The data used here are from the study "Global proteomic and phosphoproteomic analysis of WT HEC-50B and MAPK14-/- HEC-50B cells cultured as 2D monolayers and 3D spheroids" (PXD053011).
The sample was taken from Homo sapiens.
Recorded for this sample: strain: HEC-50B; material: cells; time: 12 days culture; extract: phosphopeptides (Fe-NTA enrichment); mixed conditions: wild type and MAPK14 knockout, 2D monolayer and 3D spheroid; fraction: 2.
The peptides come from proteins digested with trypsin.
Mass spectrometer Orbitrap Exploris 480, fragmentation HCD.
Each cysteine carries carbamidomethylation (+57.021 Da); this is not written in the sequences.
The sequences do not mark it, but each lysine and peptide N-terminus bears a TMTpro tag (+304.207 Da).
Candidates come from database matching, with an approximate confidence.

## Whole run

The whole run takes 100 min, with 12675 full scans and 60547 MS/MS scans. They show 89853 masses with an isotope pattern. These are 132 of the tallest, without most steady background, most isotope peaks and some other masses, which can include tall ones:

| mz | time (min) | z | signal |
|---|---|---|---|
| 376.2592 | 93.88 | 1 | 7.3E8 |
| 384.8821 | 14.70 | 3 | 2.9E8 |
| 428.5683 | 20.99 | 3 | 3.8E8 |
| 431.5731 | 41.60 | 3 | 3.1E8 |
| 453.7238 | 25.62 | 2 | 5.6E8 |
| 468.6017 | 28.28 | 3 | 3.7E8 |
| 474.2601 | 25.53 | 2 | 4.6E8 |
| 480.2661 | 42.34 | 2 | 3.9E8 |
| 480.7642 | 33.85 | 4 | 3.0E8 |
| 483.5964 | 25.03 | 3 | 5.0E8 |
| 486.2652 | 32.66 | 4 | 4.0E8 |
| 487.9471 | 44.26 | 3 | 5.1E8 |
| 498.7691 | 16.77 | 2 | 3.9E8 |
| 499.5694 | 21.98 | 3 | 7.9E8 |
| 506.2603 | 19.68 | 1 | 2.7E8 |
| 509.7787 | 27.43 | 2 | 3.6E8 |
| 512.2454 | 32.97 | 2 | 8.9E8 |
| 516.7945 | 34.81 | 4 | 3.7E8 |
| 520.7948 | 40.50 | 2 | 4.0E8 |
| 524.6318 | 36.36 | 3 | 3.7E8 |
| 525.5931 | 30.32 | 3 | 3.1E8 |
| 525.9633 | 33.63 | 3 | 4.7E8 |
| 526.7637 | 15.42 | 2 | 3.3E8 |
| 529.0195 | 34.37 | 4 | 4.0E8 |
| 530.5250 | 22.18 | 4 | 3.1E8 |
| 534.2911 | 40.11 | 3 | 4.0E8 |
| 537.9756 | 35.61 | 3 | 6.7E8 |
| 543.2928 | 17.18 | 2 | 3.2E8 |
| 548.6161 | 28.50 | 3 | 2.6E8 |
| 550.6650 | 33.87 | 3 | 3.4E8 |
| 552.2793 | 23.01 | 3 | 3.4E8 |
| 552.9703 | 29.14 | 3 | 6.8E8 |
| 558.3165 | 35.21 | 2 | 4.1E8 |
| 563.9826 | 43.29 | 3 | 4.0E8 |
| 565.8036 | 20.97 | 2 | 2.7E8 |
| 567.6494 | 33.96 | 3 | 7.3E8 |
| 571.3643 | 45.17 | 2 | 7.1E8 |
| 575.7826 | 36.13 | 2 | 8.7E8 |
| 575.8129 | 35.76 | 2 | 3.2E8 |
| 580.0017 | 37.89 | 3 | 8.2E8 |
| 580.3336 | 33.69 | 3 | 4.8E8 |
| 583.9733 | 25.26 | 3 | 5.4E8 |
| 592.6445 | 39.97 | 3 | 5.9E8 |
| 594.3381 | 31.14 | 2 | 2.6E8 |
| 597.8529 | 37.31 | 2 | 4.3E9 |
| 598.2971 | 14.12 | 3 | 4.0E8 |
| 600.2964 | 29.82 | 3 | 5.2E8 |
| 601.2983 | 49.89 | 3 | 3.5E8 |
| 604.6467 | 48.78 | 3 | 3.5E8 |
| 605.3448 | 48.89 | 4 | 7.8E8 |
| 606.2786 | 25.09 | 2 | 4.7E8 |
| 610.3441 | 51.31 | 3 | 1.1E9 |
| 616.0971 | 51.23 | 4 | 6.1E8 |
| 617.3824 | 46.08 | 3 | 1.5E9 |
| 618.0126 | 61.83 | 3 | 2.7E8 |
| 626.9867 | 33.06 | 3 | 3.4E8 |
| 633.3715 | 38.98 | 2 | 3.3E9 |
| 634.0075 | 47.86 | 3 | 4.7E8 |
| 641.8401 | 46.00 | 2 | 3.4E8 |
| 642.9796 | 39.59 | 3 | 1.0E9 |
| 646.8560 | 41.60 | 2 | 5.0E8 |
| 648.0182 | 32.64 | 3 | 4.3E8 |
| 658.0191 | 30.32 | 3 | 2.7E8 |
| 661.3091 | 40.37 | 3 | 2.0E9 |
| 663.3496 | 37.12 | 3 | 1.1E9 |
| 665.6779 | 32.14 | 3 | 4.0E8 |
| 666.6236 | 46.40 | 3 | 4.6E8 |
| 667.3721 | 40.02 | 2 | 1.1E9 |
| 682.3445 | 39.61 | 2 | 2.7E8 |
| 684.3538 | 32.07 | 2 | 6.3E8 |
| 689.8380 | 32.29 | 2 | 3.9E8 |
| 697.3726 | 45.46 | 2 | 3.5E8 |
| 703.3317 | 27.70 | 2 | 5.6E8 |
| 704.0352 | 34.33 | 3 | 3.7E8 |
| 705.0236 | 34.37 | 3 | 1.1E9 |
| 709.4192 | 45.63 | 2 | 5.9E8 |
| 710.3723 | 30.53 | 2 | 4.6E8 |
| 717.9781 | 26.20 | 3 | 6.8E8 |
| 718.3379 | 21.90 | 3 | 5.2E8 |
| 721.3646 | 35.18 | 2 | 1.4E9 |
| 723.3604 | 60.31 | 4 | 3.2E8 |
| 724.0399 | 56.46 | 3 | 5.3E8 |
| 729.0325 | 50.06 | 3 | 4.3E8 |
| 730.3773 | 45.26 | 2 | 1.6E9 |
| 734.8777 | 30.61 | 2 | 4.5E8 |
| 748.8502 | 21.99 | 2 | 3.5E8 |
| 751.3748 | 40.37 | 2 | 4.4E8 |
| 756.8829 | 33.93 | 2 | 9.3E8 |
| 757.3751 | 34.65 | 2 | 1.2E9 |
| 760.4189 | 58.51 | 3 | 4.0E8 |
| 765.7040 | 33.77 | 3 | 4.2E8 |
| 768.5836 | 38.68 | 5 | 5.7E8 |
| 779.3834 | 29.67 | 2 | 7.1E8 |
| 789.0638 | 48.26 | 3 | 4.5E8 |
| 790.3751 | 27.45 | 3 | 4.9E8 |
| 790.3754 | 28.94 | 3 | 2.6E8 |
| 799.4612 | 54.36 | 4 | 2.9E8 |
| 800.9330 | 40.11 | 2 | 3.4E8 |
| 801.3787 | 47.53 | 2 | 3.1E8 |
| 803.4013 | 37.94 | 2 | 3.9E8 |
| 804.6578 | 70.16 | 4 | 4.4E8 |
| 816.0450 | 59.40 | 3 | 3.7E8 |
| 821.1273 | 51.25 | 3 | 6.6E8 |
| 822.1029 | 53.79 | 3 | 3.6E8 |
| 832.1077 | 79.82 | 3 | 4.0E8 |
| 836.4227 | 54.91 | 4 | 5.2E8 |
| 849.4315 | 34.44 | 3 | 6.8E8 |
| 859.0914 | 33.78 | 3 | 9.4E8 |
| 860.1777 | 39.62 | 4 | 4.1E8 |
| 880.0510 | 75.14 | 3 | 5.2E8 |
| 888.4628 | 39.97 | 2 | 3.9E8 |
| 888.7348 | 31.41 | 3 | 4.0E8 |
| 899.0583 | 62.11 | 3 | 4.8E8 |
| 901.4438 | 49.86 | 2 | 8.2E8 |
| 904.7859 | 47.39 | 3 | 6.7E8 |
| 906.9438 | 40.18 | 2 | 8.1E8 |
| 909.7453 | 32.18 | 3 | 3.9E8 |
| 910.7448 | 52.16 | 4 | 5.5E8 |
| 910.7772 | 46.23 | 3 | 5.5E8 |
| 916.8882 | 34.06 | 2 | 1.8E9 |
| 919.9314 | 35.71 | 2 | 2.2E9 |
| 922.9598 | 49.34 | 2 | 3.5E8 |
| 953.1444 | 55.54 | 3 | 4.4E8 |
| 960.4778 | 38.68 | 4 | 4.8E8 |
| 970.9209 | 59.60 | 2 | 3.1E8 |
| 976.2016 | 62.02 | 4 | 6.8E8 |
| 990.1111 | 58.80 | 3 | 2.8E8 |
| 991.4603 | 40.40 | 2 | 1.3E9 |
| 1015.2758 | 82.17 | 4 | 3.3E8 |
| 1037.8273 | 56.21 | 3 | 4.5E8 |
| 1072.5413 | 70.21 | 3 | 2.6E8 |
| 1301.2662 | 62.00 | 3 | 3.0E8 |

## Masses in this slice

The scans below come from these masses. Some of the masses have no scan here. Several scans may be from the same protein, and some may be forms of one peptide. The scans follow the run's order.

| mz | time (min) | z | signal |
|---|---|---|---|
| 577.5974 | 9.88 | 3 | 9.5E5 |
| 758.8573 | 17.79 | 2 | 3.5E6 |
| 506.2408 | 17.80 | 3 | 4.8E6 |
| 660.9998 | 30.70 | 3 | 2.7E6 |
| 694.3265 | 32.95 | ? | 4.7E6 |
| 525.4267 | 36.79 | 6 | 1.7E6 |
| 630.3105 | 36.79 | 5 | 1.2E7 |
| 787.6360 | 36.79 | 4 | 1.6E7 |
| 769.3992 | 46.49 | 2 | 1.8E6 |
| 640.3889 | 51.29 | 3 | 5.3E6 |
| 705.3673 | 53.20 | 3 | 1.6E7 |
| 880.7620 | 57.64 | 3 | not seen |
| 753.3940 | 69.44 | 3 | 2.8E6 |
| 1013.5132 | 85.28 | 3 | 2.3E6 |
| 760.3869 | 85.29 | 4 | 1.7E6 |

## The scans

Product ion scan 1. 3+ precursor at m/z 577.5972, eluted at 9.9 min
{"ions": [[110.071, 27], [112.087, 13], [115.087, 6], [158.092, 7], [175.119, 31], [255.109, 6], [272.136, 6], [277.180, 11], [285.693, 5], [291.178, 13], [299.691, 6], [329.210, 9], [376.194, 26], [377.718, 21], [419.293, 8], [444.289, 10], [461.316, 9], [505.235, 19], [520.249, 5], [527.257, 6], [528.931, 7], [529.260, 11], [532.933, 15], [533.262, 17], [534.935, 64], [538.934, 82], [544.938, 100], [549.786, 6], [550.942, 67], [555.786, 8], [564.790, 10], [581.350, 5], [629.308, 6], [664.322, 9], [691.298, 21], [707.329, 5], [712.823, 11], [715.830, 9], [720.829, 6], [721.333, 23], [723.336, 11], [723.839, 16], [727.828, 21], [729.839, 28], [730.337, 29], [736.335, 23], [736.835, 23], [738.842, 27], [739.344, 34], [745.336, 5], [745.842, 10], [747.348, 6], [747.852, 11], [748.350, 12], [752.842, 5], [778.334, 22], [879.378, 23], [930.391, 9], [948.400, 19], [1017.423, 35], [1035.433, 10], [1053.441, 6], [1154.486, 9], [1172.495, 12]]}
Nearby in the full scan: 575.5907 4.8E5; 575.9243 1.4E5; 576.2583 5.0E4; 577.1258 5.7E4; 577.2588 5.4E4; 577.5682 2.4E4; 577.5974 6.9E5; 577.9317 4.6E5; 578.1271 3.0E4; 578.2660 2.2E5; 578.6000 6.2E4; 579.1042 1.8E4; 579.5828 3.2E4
Possible identities:
- RHSS[Phospho]TSGEESNR (95%)
Fragment ions: 110.07: immonium H | 112.09: immonium R-NH3 | 158.09: y1-NH3 | 175.12: y1 | 272.14: y2-NH3 | 291.18: b2-NH3++ | 299.69: b2++ | 376.19: y3 | 377.72: b4-H3PO4++ | 461.32: b1 | 505.24: y4 | 544.94: p-H3PO4+++ | 564.79: b8-H3PO4++ | 581.35: b2-NH3 | 629.31: b9-H3PO4++ | 691.30: y6 | 729.84: b11-H3PO4++ | 730.34: b11-H3PO4++ isotope | 778.33: y7 | 879.38: y8 | 948.40: y9-H3PO4 | 1035.43: y10-H3PO4 | 1172.50: y11-H3PO4

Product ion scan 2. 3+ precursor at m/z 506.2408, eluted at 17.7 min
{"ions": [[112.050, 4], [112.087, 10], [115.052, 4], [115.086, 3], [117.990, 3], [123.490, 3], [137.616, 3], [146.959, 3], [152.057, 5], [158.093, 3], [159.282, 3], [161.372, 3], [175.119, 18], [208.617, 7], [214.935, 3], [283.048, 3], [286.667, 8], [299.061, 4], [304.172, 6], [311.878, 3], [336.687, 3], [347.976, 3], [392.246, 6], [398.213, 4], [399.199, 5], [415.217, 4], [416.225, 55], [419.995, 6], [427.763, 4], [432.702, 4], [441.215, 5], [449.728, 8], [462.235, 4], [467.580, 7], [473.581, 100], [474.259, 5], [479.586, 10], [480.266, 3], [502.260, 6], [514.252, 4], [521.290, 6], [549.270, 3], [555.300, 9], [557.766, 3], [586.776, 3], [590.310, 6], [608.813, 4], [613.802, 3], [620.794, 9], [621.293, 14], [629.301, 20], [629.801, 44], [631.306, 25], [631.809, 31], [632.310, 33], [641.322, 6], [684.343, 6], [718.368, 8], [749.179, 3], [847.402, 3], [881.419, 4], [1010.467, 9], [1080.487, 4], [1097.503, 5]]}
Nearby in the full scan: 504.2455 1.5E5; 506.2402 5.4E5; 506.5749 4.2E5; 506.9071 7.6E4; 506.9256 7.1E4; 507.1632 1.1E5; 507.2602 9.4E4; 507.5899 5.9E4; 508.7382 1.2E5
Possible identities:
- SES[Phospho]QERPGSR (99%)
Fragment ions: 112.09: immonium R-NH3 | 158.09: y1-NH3 | 175.12: y1 | 208.62: y4++ | 286.67: y5++ | 392.25: b1 | 398.21: y4-H2O | 399.20: y4-NH3 | 415.22: y7++ | 416.23: y4 | 449.73: y8-H3PO4++ | 473.58: p-H3PO4+++ | 502.26: b6-H3PO4++ | 514.25: y9-H3PO4++ | 521.29: b2 | 555.30: y5-NH3 | 590.31: b3-H3PO4 | 684.34: y6-NH3 | 718.37: b4-H3PO4

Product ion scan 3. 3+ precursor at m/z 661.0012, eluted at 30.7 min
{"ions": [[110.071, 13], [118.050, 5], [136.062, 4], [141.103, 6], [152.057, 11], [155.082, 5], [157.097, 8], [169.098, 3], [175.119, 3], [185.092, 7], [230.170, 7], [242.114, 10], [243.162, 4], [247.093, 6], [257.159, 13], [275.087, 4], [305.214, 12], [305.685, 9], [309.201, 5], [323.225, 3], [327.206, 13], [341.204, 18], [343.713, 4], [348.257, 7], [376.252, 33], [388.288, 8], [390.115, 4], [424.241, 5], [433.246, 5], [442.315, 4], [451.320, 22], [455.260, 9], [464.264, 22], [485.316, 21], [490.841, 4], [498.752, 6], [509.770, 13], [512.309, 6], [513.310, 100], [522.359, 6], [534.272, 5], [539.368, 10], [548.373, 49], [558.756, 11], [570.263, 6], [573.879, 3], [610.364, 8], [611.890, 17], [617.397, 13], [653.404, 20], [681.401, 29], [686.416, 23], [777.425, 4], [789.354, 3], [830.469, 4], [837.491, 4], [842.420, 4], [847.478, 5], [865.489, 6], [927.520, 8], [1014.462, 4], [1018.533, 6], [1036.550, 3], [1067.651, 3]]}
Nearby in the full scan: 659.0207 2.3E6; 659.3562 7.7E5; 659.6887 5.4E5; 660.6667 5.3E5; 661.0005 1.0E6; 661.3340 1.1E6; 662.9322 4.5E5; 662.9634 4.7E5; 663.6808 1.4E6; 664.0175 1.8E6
Possible identities:
- AHPAPSPGSCS[Phospho]PK (99%)
Fragment ions: 110.07: immonium H | 141.10: int PA-CO | 155.08: int PG | 157.10: int PS-CO | 169.10: int PA | 185.09: int PS | 242.11: int SPG | 257.16: b2++ | 305.21: tag ion | 305.69: b3++ | 309.20: y3-H3PO4++ | 341.20: b4++ | 348.26: a1 | 376.25: b1 | 424.24: b6-H2O++ | 433.25: b6++ | 451.32: y1 | 485.32: a2 | 509.77: y7-H3PO4++ | 513.31: b2 | 548.37: y2 | 558.76: y7++ | 610.36: b3 | 617.40: y3-H3PO4 | 653.40: a4 | 681.40: b4 | 777.43: y4-H3PO4 | 837.49: a6 | 847.48: b6-H2O | 865.49: b6 | 1018.53: y7-H3PO4

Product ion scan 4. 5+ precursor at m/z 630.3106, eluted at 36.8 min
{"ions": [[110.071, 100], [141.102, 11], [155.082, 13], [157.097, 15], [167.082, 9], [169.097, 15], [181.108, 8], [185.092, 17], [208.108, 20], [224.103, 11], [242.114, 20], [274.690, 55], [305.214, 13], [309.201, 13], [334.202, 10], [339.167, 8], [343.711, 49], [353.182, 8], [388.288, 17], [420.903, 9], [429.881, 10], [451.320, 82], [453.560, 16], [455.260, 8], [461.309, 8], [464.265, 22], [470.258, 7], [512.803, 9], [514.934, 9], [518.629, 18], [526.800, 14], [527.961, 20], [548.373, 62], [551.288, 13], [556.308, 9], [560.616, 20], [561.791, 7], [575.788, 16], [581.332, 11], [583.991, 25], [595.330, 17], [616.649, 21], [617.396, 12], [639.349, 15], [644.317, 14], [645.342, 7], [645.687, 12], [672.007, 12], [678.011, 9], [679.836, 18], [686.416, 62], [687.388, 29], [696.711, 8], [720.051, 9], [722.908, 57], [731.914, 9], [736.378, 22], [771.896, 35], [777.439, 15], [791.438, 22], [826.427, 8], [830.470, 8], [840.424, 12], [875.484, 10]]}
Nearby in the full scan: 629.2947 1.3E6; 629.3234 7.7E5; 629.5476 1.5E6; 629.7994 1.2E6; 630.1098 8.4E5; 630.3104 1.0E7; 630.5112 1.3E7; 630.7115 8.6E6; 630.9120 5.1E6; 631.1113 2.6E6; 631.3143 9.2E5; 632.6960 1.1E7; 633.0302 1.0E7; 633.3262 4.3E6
Relative to scan 3, this peptide measures about 1166.53 Da heavier. Shared peaks include that scan's y1 and y2. Shifted by that mass, divided by the ion's charge: scan 3's b2++ to 840.42 (b12++ here).
Possible identities:
- RHS[Phospho]ASNLHALAHPAPSPGSCS[Phospho]PK (90%)
- RHSAS[Phospho]NLHALAHPAPSPGSCS[Phospho]PK (10%)
Fragment ions, assuming the first: 110.07: immonium H | 141.10: int PA-CO | 155.08: int PG | 157.10: int PS-CO | 167.08: int PS-H2O | 169.10: int PA | 185.09: int PS | 224.10: int SPG-H2O | 242.11: int SPG | 274.69: y2++ | 305.21: tag ion | 309.20: y3-H3PO4++ | 334.20: b3-H3PO4++ | 339.17: int PSPG | 353.18: int PAPS | 429.88: b8+++ | 451.32: y1 | 453.56: b9+++ | 470.26: b6-H3PO4++ | 514.93: b11+++ | 526.80: b7-H3PO4++ | 548.37: y2 | 560.62: b12+++ | 575.79: b7++ | 595.33: b8-H3PO4++ | 616.65: b14+++ | 617.40: y3-H3PO4 | 644.32: b8++ | 678.01: b16+++ | 679.84: b9++ | 687.39: b10-H3PO4++ | 722.91: b11-H3PO4++ | 736.38: b10++ | 771.90: b11++ | 791.44: b12-H3PO4++ | 840.42: b12++ | 875.48: b14-H3PO4++

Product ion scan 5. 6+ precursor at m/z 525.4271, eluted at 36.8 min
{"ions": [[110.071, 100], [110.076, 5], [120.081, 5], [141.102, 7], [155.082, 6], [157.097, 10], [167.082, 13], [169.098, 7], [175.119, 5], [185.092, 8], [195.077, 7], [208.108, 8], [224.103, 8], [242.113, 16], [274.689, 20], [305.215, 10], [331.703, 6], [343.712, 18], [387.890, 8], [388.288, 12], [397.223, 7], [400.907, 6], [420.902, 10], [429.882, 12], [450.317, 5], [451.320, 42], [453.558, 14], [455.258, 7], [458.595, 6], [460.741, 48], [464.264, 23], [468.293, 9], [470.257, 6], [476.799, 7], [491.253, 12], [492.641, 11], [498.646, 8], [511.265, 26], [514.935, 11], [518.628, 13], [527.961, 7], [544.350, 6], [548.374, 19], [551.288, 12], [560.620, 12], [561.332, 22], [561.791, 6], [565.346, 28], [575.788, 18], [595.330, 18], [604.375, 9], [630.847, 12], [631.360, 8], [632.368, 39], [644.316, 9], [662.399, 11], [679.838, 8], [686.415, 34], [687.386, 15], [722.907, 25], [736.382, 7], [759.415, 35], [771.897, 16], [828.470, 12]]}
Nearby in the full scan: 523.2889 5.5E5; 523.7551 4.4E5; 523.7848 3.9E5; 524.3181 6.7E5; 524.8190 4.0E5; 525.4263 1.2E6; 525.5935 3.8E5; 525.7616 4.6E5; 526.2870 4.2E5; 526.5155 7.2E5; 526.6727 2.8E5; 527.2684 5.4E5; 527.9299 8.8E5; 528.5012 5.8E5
Possible identities:
- RHSAS[Phospho]NLHALAHPAPSPGSCS[Phospho]PK (40%)
- RHS[Phospho]ASNLHALAHPAPSPGSCS[Phospho]PK (30%)
- RHSAS[Phospho]NLHALAHPAPSPGS[Phospho]CSPK (10%)
- RHS[Phospho]ASNLHALAHPAPSPGS[Phospho]CSPK (5%)
Fragment ions, assuming the first: 110.07: immonium H | 224.10: int SPG-H2O | 242.11: int SPG | 274.69: y2++ | 305.22: tag ion | 429.88: b8+++ | 451.32: y1 | 453.56: b9+++ | 470.26: b6-H3PO4++ | 491.25: b10+++ | 514.94: b11+++ | 548.37: y2 | 560.62: b12+++ | 575.79: b7++ | 595.33: b8-H3PO4++ | 630.85: b9-H3PO4++ | 644.32: b8++ | 679.84: b9++ | 687.39: b10-H3PO4++ | 722.91: b11-H3PO4++ | 736.38: b10++ | 771.90: b11++

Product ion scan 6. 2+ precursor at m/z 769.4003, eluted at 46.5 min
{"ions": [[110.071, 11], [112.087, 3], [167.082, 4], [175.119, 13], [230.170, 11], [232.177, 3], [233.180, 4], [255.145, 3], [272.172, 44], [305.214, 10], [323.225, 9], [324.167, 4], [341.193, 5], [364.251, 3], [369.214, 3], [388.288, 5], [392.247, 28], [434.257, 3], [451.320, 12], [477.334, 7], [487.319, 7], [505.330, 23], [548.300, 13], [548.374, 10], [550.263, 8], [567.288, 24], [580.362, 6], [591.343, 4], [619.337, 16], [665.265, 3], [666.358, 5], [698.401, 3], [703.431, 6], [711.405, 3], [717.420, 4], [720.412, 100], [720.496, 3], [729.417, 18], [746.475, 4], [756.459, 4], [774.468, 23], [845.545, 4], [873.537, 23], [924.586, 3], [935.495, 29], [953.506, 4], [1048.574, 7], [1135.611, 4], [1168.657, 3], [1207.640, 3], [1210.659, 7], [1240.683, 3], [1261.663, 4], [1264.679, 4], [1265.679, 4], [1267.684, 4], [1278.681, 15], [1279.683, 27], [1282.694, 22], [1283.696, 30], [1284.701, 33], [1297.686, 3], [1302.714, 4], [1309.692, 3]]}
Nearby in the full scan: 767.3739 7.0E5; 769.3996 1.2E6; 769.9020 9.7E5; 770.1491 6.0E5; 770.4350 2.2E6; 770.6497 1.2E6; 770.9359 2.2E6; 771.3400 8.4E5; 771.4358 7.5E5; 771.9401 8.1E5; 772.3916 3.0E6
Possible identities:
- SLPTAVPES[Phospho]PR (99%)
Fragment ions: 112.09: immonium R-NH3 | 175.12: y1 | 255.15: y2-NH3 | 272.17: y2 | 305.21: tag ion | 341.19: y3-H3PO4 | 364.25: a1 | 369.21: int PTAV | 392.25: b1 | 477.33: a2 | 487.32: b2-H2O | 505.33: b2 | 567.29: y5-H3PO4 | 665.27: y5 | 666.36: y6-H3PO4 | 703.43: b4 | 720.41: p-H3PO4++ | 746.48: a5 | 756.46: b5-H2O | 774.47: b5 | 845.55: a6 | 873.54: b6 | 935.50: y9-H3PO4 | 1048.57: y10-H3PO4 | 1168.66: b9-H3PO4

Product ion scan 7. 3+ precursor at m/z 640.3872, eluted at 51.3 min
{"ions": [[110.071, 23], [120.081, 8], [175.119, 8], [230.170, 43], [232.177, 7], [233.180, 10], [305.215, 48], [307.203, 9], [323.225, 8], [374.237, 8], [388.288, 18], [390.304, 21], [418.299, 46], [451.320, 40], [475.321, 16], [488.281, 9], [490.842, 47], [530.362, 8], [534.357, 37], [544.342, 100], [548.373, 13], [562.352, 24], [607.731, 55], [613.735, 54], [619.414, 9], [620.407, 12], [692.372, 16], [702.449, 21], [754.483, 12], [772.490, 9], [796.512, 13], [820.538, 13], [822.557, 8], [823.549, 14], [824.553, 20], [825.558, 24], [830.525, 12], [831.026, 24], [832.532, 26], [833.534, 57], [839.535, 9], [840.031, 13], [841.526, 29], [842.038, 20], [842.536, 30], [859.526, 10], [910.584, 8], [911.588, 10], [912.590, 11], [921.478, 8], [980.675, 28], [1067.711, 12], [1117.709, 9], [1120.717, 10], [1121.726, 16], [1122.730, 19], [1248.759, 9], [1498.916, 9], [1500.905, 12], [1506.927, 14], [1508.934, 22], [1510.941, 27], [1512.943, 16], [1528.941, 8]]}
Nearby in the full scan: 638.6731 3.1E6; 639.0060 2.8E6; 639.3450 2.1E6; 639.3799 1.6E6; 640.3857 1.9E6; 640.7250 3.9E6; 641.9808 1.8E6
Possible identities:
- IGS[Phospho]PLSPKK (98%)
Fragment ions: 305.22: tag ion | 390.30: a1 | 418.30: b1 | 451.32: y1 | 475.32: b2 | 490.84: y3++ | 534.36: y4++ | 544.34: b3-H3PO4 | 607.73: p-H3PO4+++ | 702.45: y8-H3PO4++ | 754.48: b5-H3PO4 | 921.48: b6-H2O | 980.68: y3 | 1067.71: y4

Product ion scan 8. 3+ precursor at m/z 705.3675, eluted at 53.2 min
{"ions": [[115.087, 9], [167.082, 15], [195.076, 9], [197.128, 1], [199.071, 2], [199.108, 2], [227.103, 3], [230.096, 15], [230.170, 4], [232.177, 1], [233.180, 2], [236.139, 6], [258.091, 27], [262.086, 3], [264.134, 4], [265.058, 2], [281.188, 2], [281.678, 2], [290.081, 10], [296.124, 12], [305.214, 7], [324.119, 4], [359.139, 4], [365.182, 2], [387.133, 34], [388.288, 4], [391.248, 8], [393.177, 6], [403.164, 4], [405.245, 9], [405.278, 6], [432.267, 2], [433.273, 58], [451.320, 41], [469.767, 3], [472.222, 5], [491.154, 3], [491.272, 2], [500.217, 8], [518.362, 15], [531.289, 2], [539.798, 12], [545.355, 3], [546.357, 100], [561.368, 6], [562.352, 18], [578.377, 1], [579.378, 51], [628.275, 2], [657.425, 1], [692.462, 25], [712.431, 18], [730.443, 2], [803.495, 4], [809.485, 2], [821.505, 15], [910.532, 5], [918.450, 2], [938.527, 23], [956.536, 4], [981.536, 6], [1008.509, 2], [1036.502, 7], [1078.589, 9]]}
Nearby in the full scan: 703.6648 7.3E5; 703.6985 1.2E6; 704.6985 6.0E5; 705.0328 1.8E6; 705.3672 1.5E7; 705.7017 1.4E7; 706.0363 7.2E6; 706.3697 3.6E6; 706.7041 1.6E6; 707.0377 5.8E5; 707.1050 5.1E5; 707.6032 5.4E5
Possible identities:
- QLPS[Phospho]PEPCEIQK (99%)
Fragment ions: 199.11: int PE-CO | 227.10: int PE | 230.10: int PC-CO | 258.09: int PC | 262.09: int CE-CO | 265.06: int PS[Phospho] | 281.68: y2-NH3++ | 290.08: int CE | 305.21: tag ion | 387.13: int EPC | 403.16: int CEI | 405.28: a1 | 433.27: b1 | 451.32: y1 | 491.15: int PS[Phospho]PE | 491.27: y5++ | 500.22: int PCEI | 518.36: a2 | 531.29: y6-NH3++ | 539.80: y6++ | 546.36: b2 | 561.37: y2-H2O | 562.35: y2-NH3 | 579.38: y2 | 628.28: int PCEIQ | 692.46: y3 | 712.43: b4-H3PO4 | 803.50: y4-H2O | 809.49: b5-H3PO4 | 821.51: y4 | 938.53: b6-H3PO4 | 981.54: y5 | 1008.51: a6 | 1036.50: b6 | 1078.59: y6

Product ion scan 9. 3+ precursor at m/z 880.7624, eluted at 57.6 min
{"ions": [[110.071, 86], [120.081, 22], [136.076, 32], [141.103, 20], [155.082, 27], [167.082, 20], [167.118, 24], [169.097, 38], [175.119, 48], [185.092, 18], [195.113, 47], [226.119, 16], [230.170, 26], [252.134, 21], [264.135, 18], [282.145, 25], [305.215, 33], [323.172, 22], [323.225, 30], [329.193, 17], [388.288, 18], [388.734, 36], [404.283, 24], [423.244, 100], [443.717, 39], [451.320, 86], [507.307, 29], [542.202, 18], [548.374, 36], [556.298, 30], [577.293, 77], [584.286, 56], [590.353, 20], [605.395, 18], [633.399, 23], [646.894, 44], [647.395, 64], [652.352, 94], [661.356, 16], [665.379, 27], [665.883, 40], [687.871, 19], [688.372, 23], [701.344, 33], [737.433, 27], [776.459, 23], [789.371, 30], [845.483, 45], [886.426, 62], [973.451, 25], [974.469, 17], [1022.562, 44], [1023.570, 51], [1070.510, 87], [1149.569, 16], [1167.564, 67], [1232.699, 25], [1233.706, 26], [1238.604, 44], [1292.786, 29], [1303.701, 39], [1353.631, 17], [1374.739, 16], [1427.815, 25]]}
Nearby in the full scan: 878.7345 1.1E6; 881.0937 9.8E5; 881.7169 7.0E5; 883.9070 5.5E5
Possible identities:
- RLSDS[Phospho]PVFDAPPSPPDSLSDR selected as M+1 (99%)
Fragment ions: 120.08: immonium F | 141.10: int AP-CO | 167.08: int PS-H2O | 167.12: int PP-CO | 169.10: int AP | 175.12: y1 | 185.09: int PS | 195.11: int PP | 264.14: int PPS-H2O | 282.15: int PPS | 305.22: tag ion | 388.73: b4++ | 423.24: b5-H3PO4++ | 443.72: y8++ | 577.29: y5 | 584.29: y11++ | 652.35: b9-H3PO4++ | 687.87: b10-H3PO4++ | 688.37: b10-H3PO4++ isotope | 701.34: b9++ | 776.46: b4 | 789.37: y7 | 845.48: b5-H3PO4 | 886.43: y8 | 973.45: y9 | 974.47: b15++ | 1070.51: y10 | 1167.56: y11 | 1238.60: y12 | 1303.70: b9-H3PO4 | 1353.63: y13 | 1374.74: b10-H3PO4

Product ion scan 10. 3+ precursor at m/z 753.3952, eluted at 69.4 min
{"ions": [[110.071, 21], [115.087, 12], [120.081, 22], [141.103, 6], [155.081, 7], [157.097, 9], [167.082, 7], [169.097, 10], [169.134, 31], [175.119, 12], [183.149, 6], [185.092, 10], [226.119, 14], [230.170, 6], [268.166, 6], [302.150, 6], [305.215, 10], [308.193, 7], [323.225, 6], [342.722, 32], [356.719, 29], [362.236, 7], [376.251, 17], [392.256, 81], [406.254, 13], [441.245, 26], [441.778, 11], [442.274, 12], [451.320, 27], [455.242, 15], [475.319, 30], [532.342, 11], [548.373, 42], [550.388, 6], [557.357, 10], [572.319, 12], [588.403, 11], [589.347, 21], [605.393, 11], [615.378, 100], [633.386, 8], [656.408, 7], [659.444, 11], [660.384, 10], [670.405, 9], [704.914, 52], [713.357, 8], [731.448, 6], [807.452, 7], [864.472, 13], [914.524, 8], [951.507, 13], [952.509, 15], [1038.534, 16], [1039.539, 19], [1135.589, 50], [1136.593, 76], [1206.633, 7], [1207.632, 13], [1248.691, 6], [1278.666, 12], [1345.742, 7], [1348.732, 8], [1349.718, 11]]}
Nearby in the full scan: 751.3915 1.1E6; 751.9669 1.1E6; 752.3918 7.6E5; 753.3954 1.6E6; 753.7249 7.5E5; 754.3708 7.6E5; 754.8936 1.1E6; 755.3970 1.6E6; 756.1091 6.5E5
Possible identities:
- AVGT[Phospho]PVAAAPSSGFAPGFLR selected as M+1 (99%)
Fragment ions: 120.08: immonium F | 175.12: y1 | 226.12: int APG | 268.17: int PVA | 302.15: int PGF | 305.22: tag ion | 376.25: b1 | 475.32: b2 | 532.34: b3 | 572.32: y5-NH3 | 589.35: y5 | 615.38: b4-H3PO4 | 660.38: y6 | 713.36: b4 | 807.45: y7 | 864.47: y8 | 951.51: y9 | 952.51: y9 isotope | 1038.53: y10 | 1039.54: y10 isotope | 1135.59: y11 | 1136.59: y11 isotope | 1206.63: y12 | 1207.63: y12 isotope

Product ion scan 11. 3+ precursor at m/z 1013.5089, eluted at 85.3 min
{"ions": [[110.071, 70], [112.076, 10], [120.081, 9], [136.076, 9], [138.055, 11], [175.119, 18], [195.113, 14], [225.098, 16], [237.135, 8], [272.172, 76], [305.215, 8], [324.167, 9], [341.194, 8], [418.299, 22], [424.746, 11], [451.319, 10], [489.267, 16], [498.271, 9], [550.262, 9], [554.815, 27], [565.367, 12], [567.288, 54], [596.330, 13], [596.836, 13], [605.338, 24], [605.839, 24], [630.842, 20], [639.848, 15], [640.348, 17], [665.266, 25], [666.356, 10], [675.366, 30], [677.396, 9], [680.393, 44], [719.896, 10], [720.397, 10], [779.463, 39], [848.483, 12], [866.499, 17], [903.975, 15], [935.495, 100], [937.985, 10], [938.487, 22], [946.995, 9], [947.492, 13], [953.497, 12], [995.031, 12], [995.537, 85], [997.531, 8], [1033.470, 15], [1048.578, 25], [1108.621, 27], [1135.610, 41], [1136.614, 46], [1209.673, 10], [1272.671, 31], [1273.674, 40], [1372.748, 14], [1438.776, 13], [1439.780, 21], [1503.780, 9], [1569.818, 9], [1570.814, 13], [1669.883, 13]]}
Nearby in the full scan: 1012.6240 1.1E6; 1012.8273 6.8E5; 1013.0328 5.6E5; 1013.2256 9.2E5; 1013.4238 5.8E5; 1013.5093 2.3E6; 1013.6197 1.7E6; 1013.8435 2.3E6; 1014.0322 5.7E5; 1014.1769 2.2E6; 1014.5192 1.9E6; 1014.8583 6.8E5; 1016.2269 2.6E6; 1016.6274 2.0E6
Against scan 6, the neutral mass is about 1500.72 Da heavier. The peaks in common include scan 6's y1, y2 and y5.
Possible identities:
- LFDVSEITSAAMVHSLPTAVPES[Phospho]PR (99%)
Fragment ions: 110.07: immonium H | 120.08: immonium F | 175.12: y1 | 225.10: int HS | 237.14: int VH | 272.17: y2 | 305.22: tag ion | 324.17: int VHS | 341.19: y3-H3PO4 | 418.30: b1 | 565.37: b2 | 567.29: y5-H3PO4 | 665.27: y5 | 666.36: y6-H3PO4 | 680.39: b3 | 779.46: b4 | 848.48: b5-H2O | 866.50: b5 | 935.50: y9-H3PO4 | 937.99: b15-H2O++ | 938.49: b15-H2O++ isotope | 947.00: b15++ | 947.49: b15++ isotope | 995.54: b6 | 1033.47: y9 | 1048.58: y10-H3PO4 | 1108.62: b7 | 1135.61: y11-H3PO4 | 1136.61: y11-H3PO4 isotope | 1209.67: b8 | 1272.67: y12-H3PO4 | 1273.67: y12-H3PO4 isotope | 1438.78: b11 | 1439.78: b11 isotope | 1569.82: b12 | 1570.81: b12 isotope

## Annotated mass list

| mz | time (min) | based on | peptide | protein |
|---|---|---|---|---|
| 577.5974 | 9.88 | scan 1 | RHSS[Phospho]TSGEESNR | LARP1B |
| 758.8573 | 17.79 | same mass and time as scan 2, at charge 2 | SES[Phospho]QERPGSR | LARP1B |
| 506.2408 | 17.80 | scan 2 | SES[Phospho]QERPGSR | LARP1B |
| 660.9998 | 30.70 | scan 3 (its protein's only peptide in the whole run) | AHPAPSPGSCS[Phospho]PK | ZFP36L2 (rests on one peptide) |
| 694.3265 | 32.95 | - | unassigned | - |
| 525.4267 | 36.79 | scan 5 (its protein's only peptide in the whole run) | RHSAS[Phospho]NLHALAHPAPSPGSCS[Phospho]PK (site uncertain) | ZFP36L2 (rests on one peptide) |
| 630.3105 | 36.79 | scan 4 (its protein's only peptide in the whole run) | RHS[Phospho]ASNLHALAHPAPSPGSCS[Phospho]PK (site uncertain) | ZFP36L2 (rests on one peptide) |
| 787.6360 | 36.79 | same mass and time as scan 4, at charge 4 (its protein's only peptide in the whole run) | RHS[Phospho]ASNLHALAHPAPSPGSCS[Phospho]PK (site uncertain) | ZFP36L2 (rests on one peptide) |
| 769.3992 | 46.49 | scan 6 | SLPTAVPES[Phospho]PR | LARP1B |
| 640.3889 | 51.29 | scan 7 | IGS[Phospho]PLSPKK | LARP1B |
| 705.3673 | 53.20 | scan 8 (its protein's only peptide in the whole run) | QLPS[Phospho]PEPCEIQK | MYSM1 (rests on one peptide) |
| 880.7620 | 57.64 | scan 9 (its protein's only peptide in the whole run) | RLSDS[Phospho]PVFDAPPSPPDSLSDR selected as M+1 | ZFP36L2 (rests on one peptide) |
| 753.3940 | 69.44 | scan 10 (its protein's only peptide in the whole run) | AVGT[Phospho]PVAAAPSSGFAPGFLR selected as M+1 | ZFP36L2 (rests on one peptide) |
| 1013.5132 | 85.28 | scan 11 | LFDVSEITSAAMVHSLPTAVPES[Phospho]PR | LARP1B |
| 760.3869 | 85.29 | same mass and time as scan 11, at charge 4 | LFDVSEITSAAMVHSLPTAVPES[Phospho]PR | LARP1B |

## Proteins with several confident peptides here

- Scans 1, 2, 6, 7 and 11: 5 peptides of La-related protein 1B (LARP1B, Q659C4). These scans cover residues 88-97, 338-346, 571-595 and 860-871 of its 914 residues.
- Scans 3, 4, 5, 9 and 10: 4 peptides of mRNA decay activator protein ZFP36L2 (ZFP36L2, P47974). These scans cover residues 35-77 and 436-456 of its 494 residues.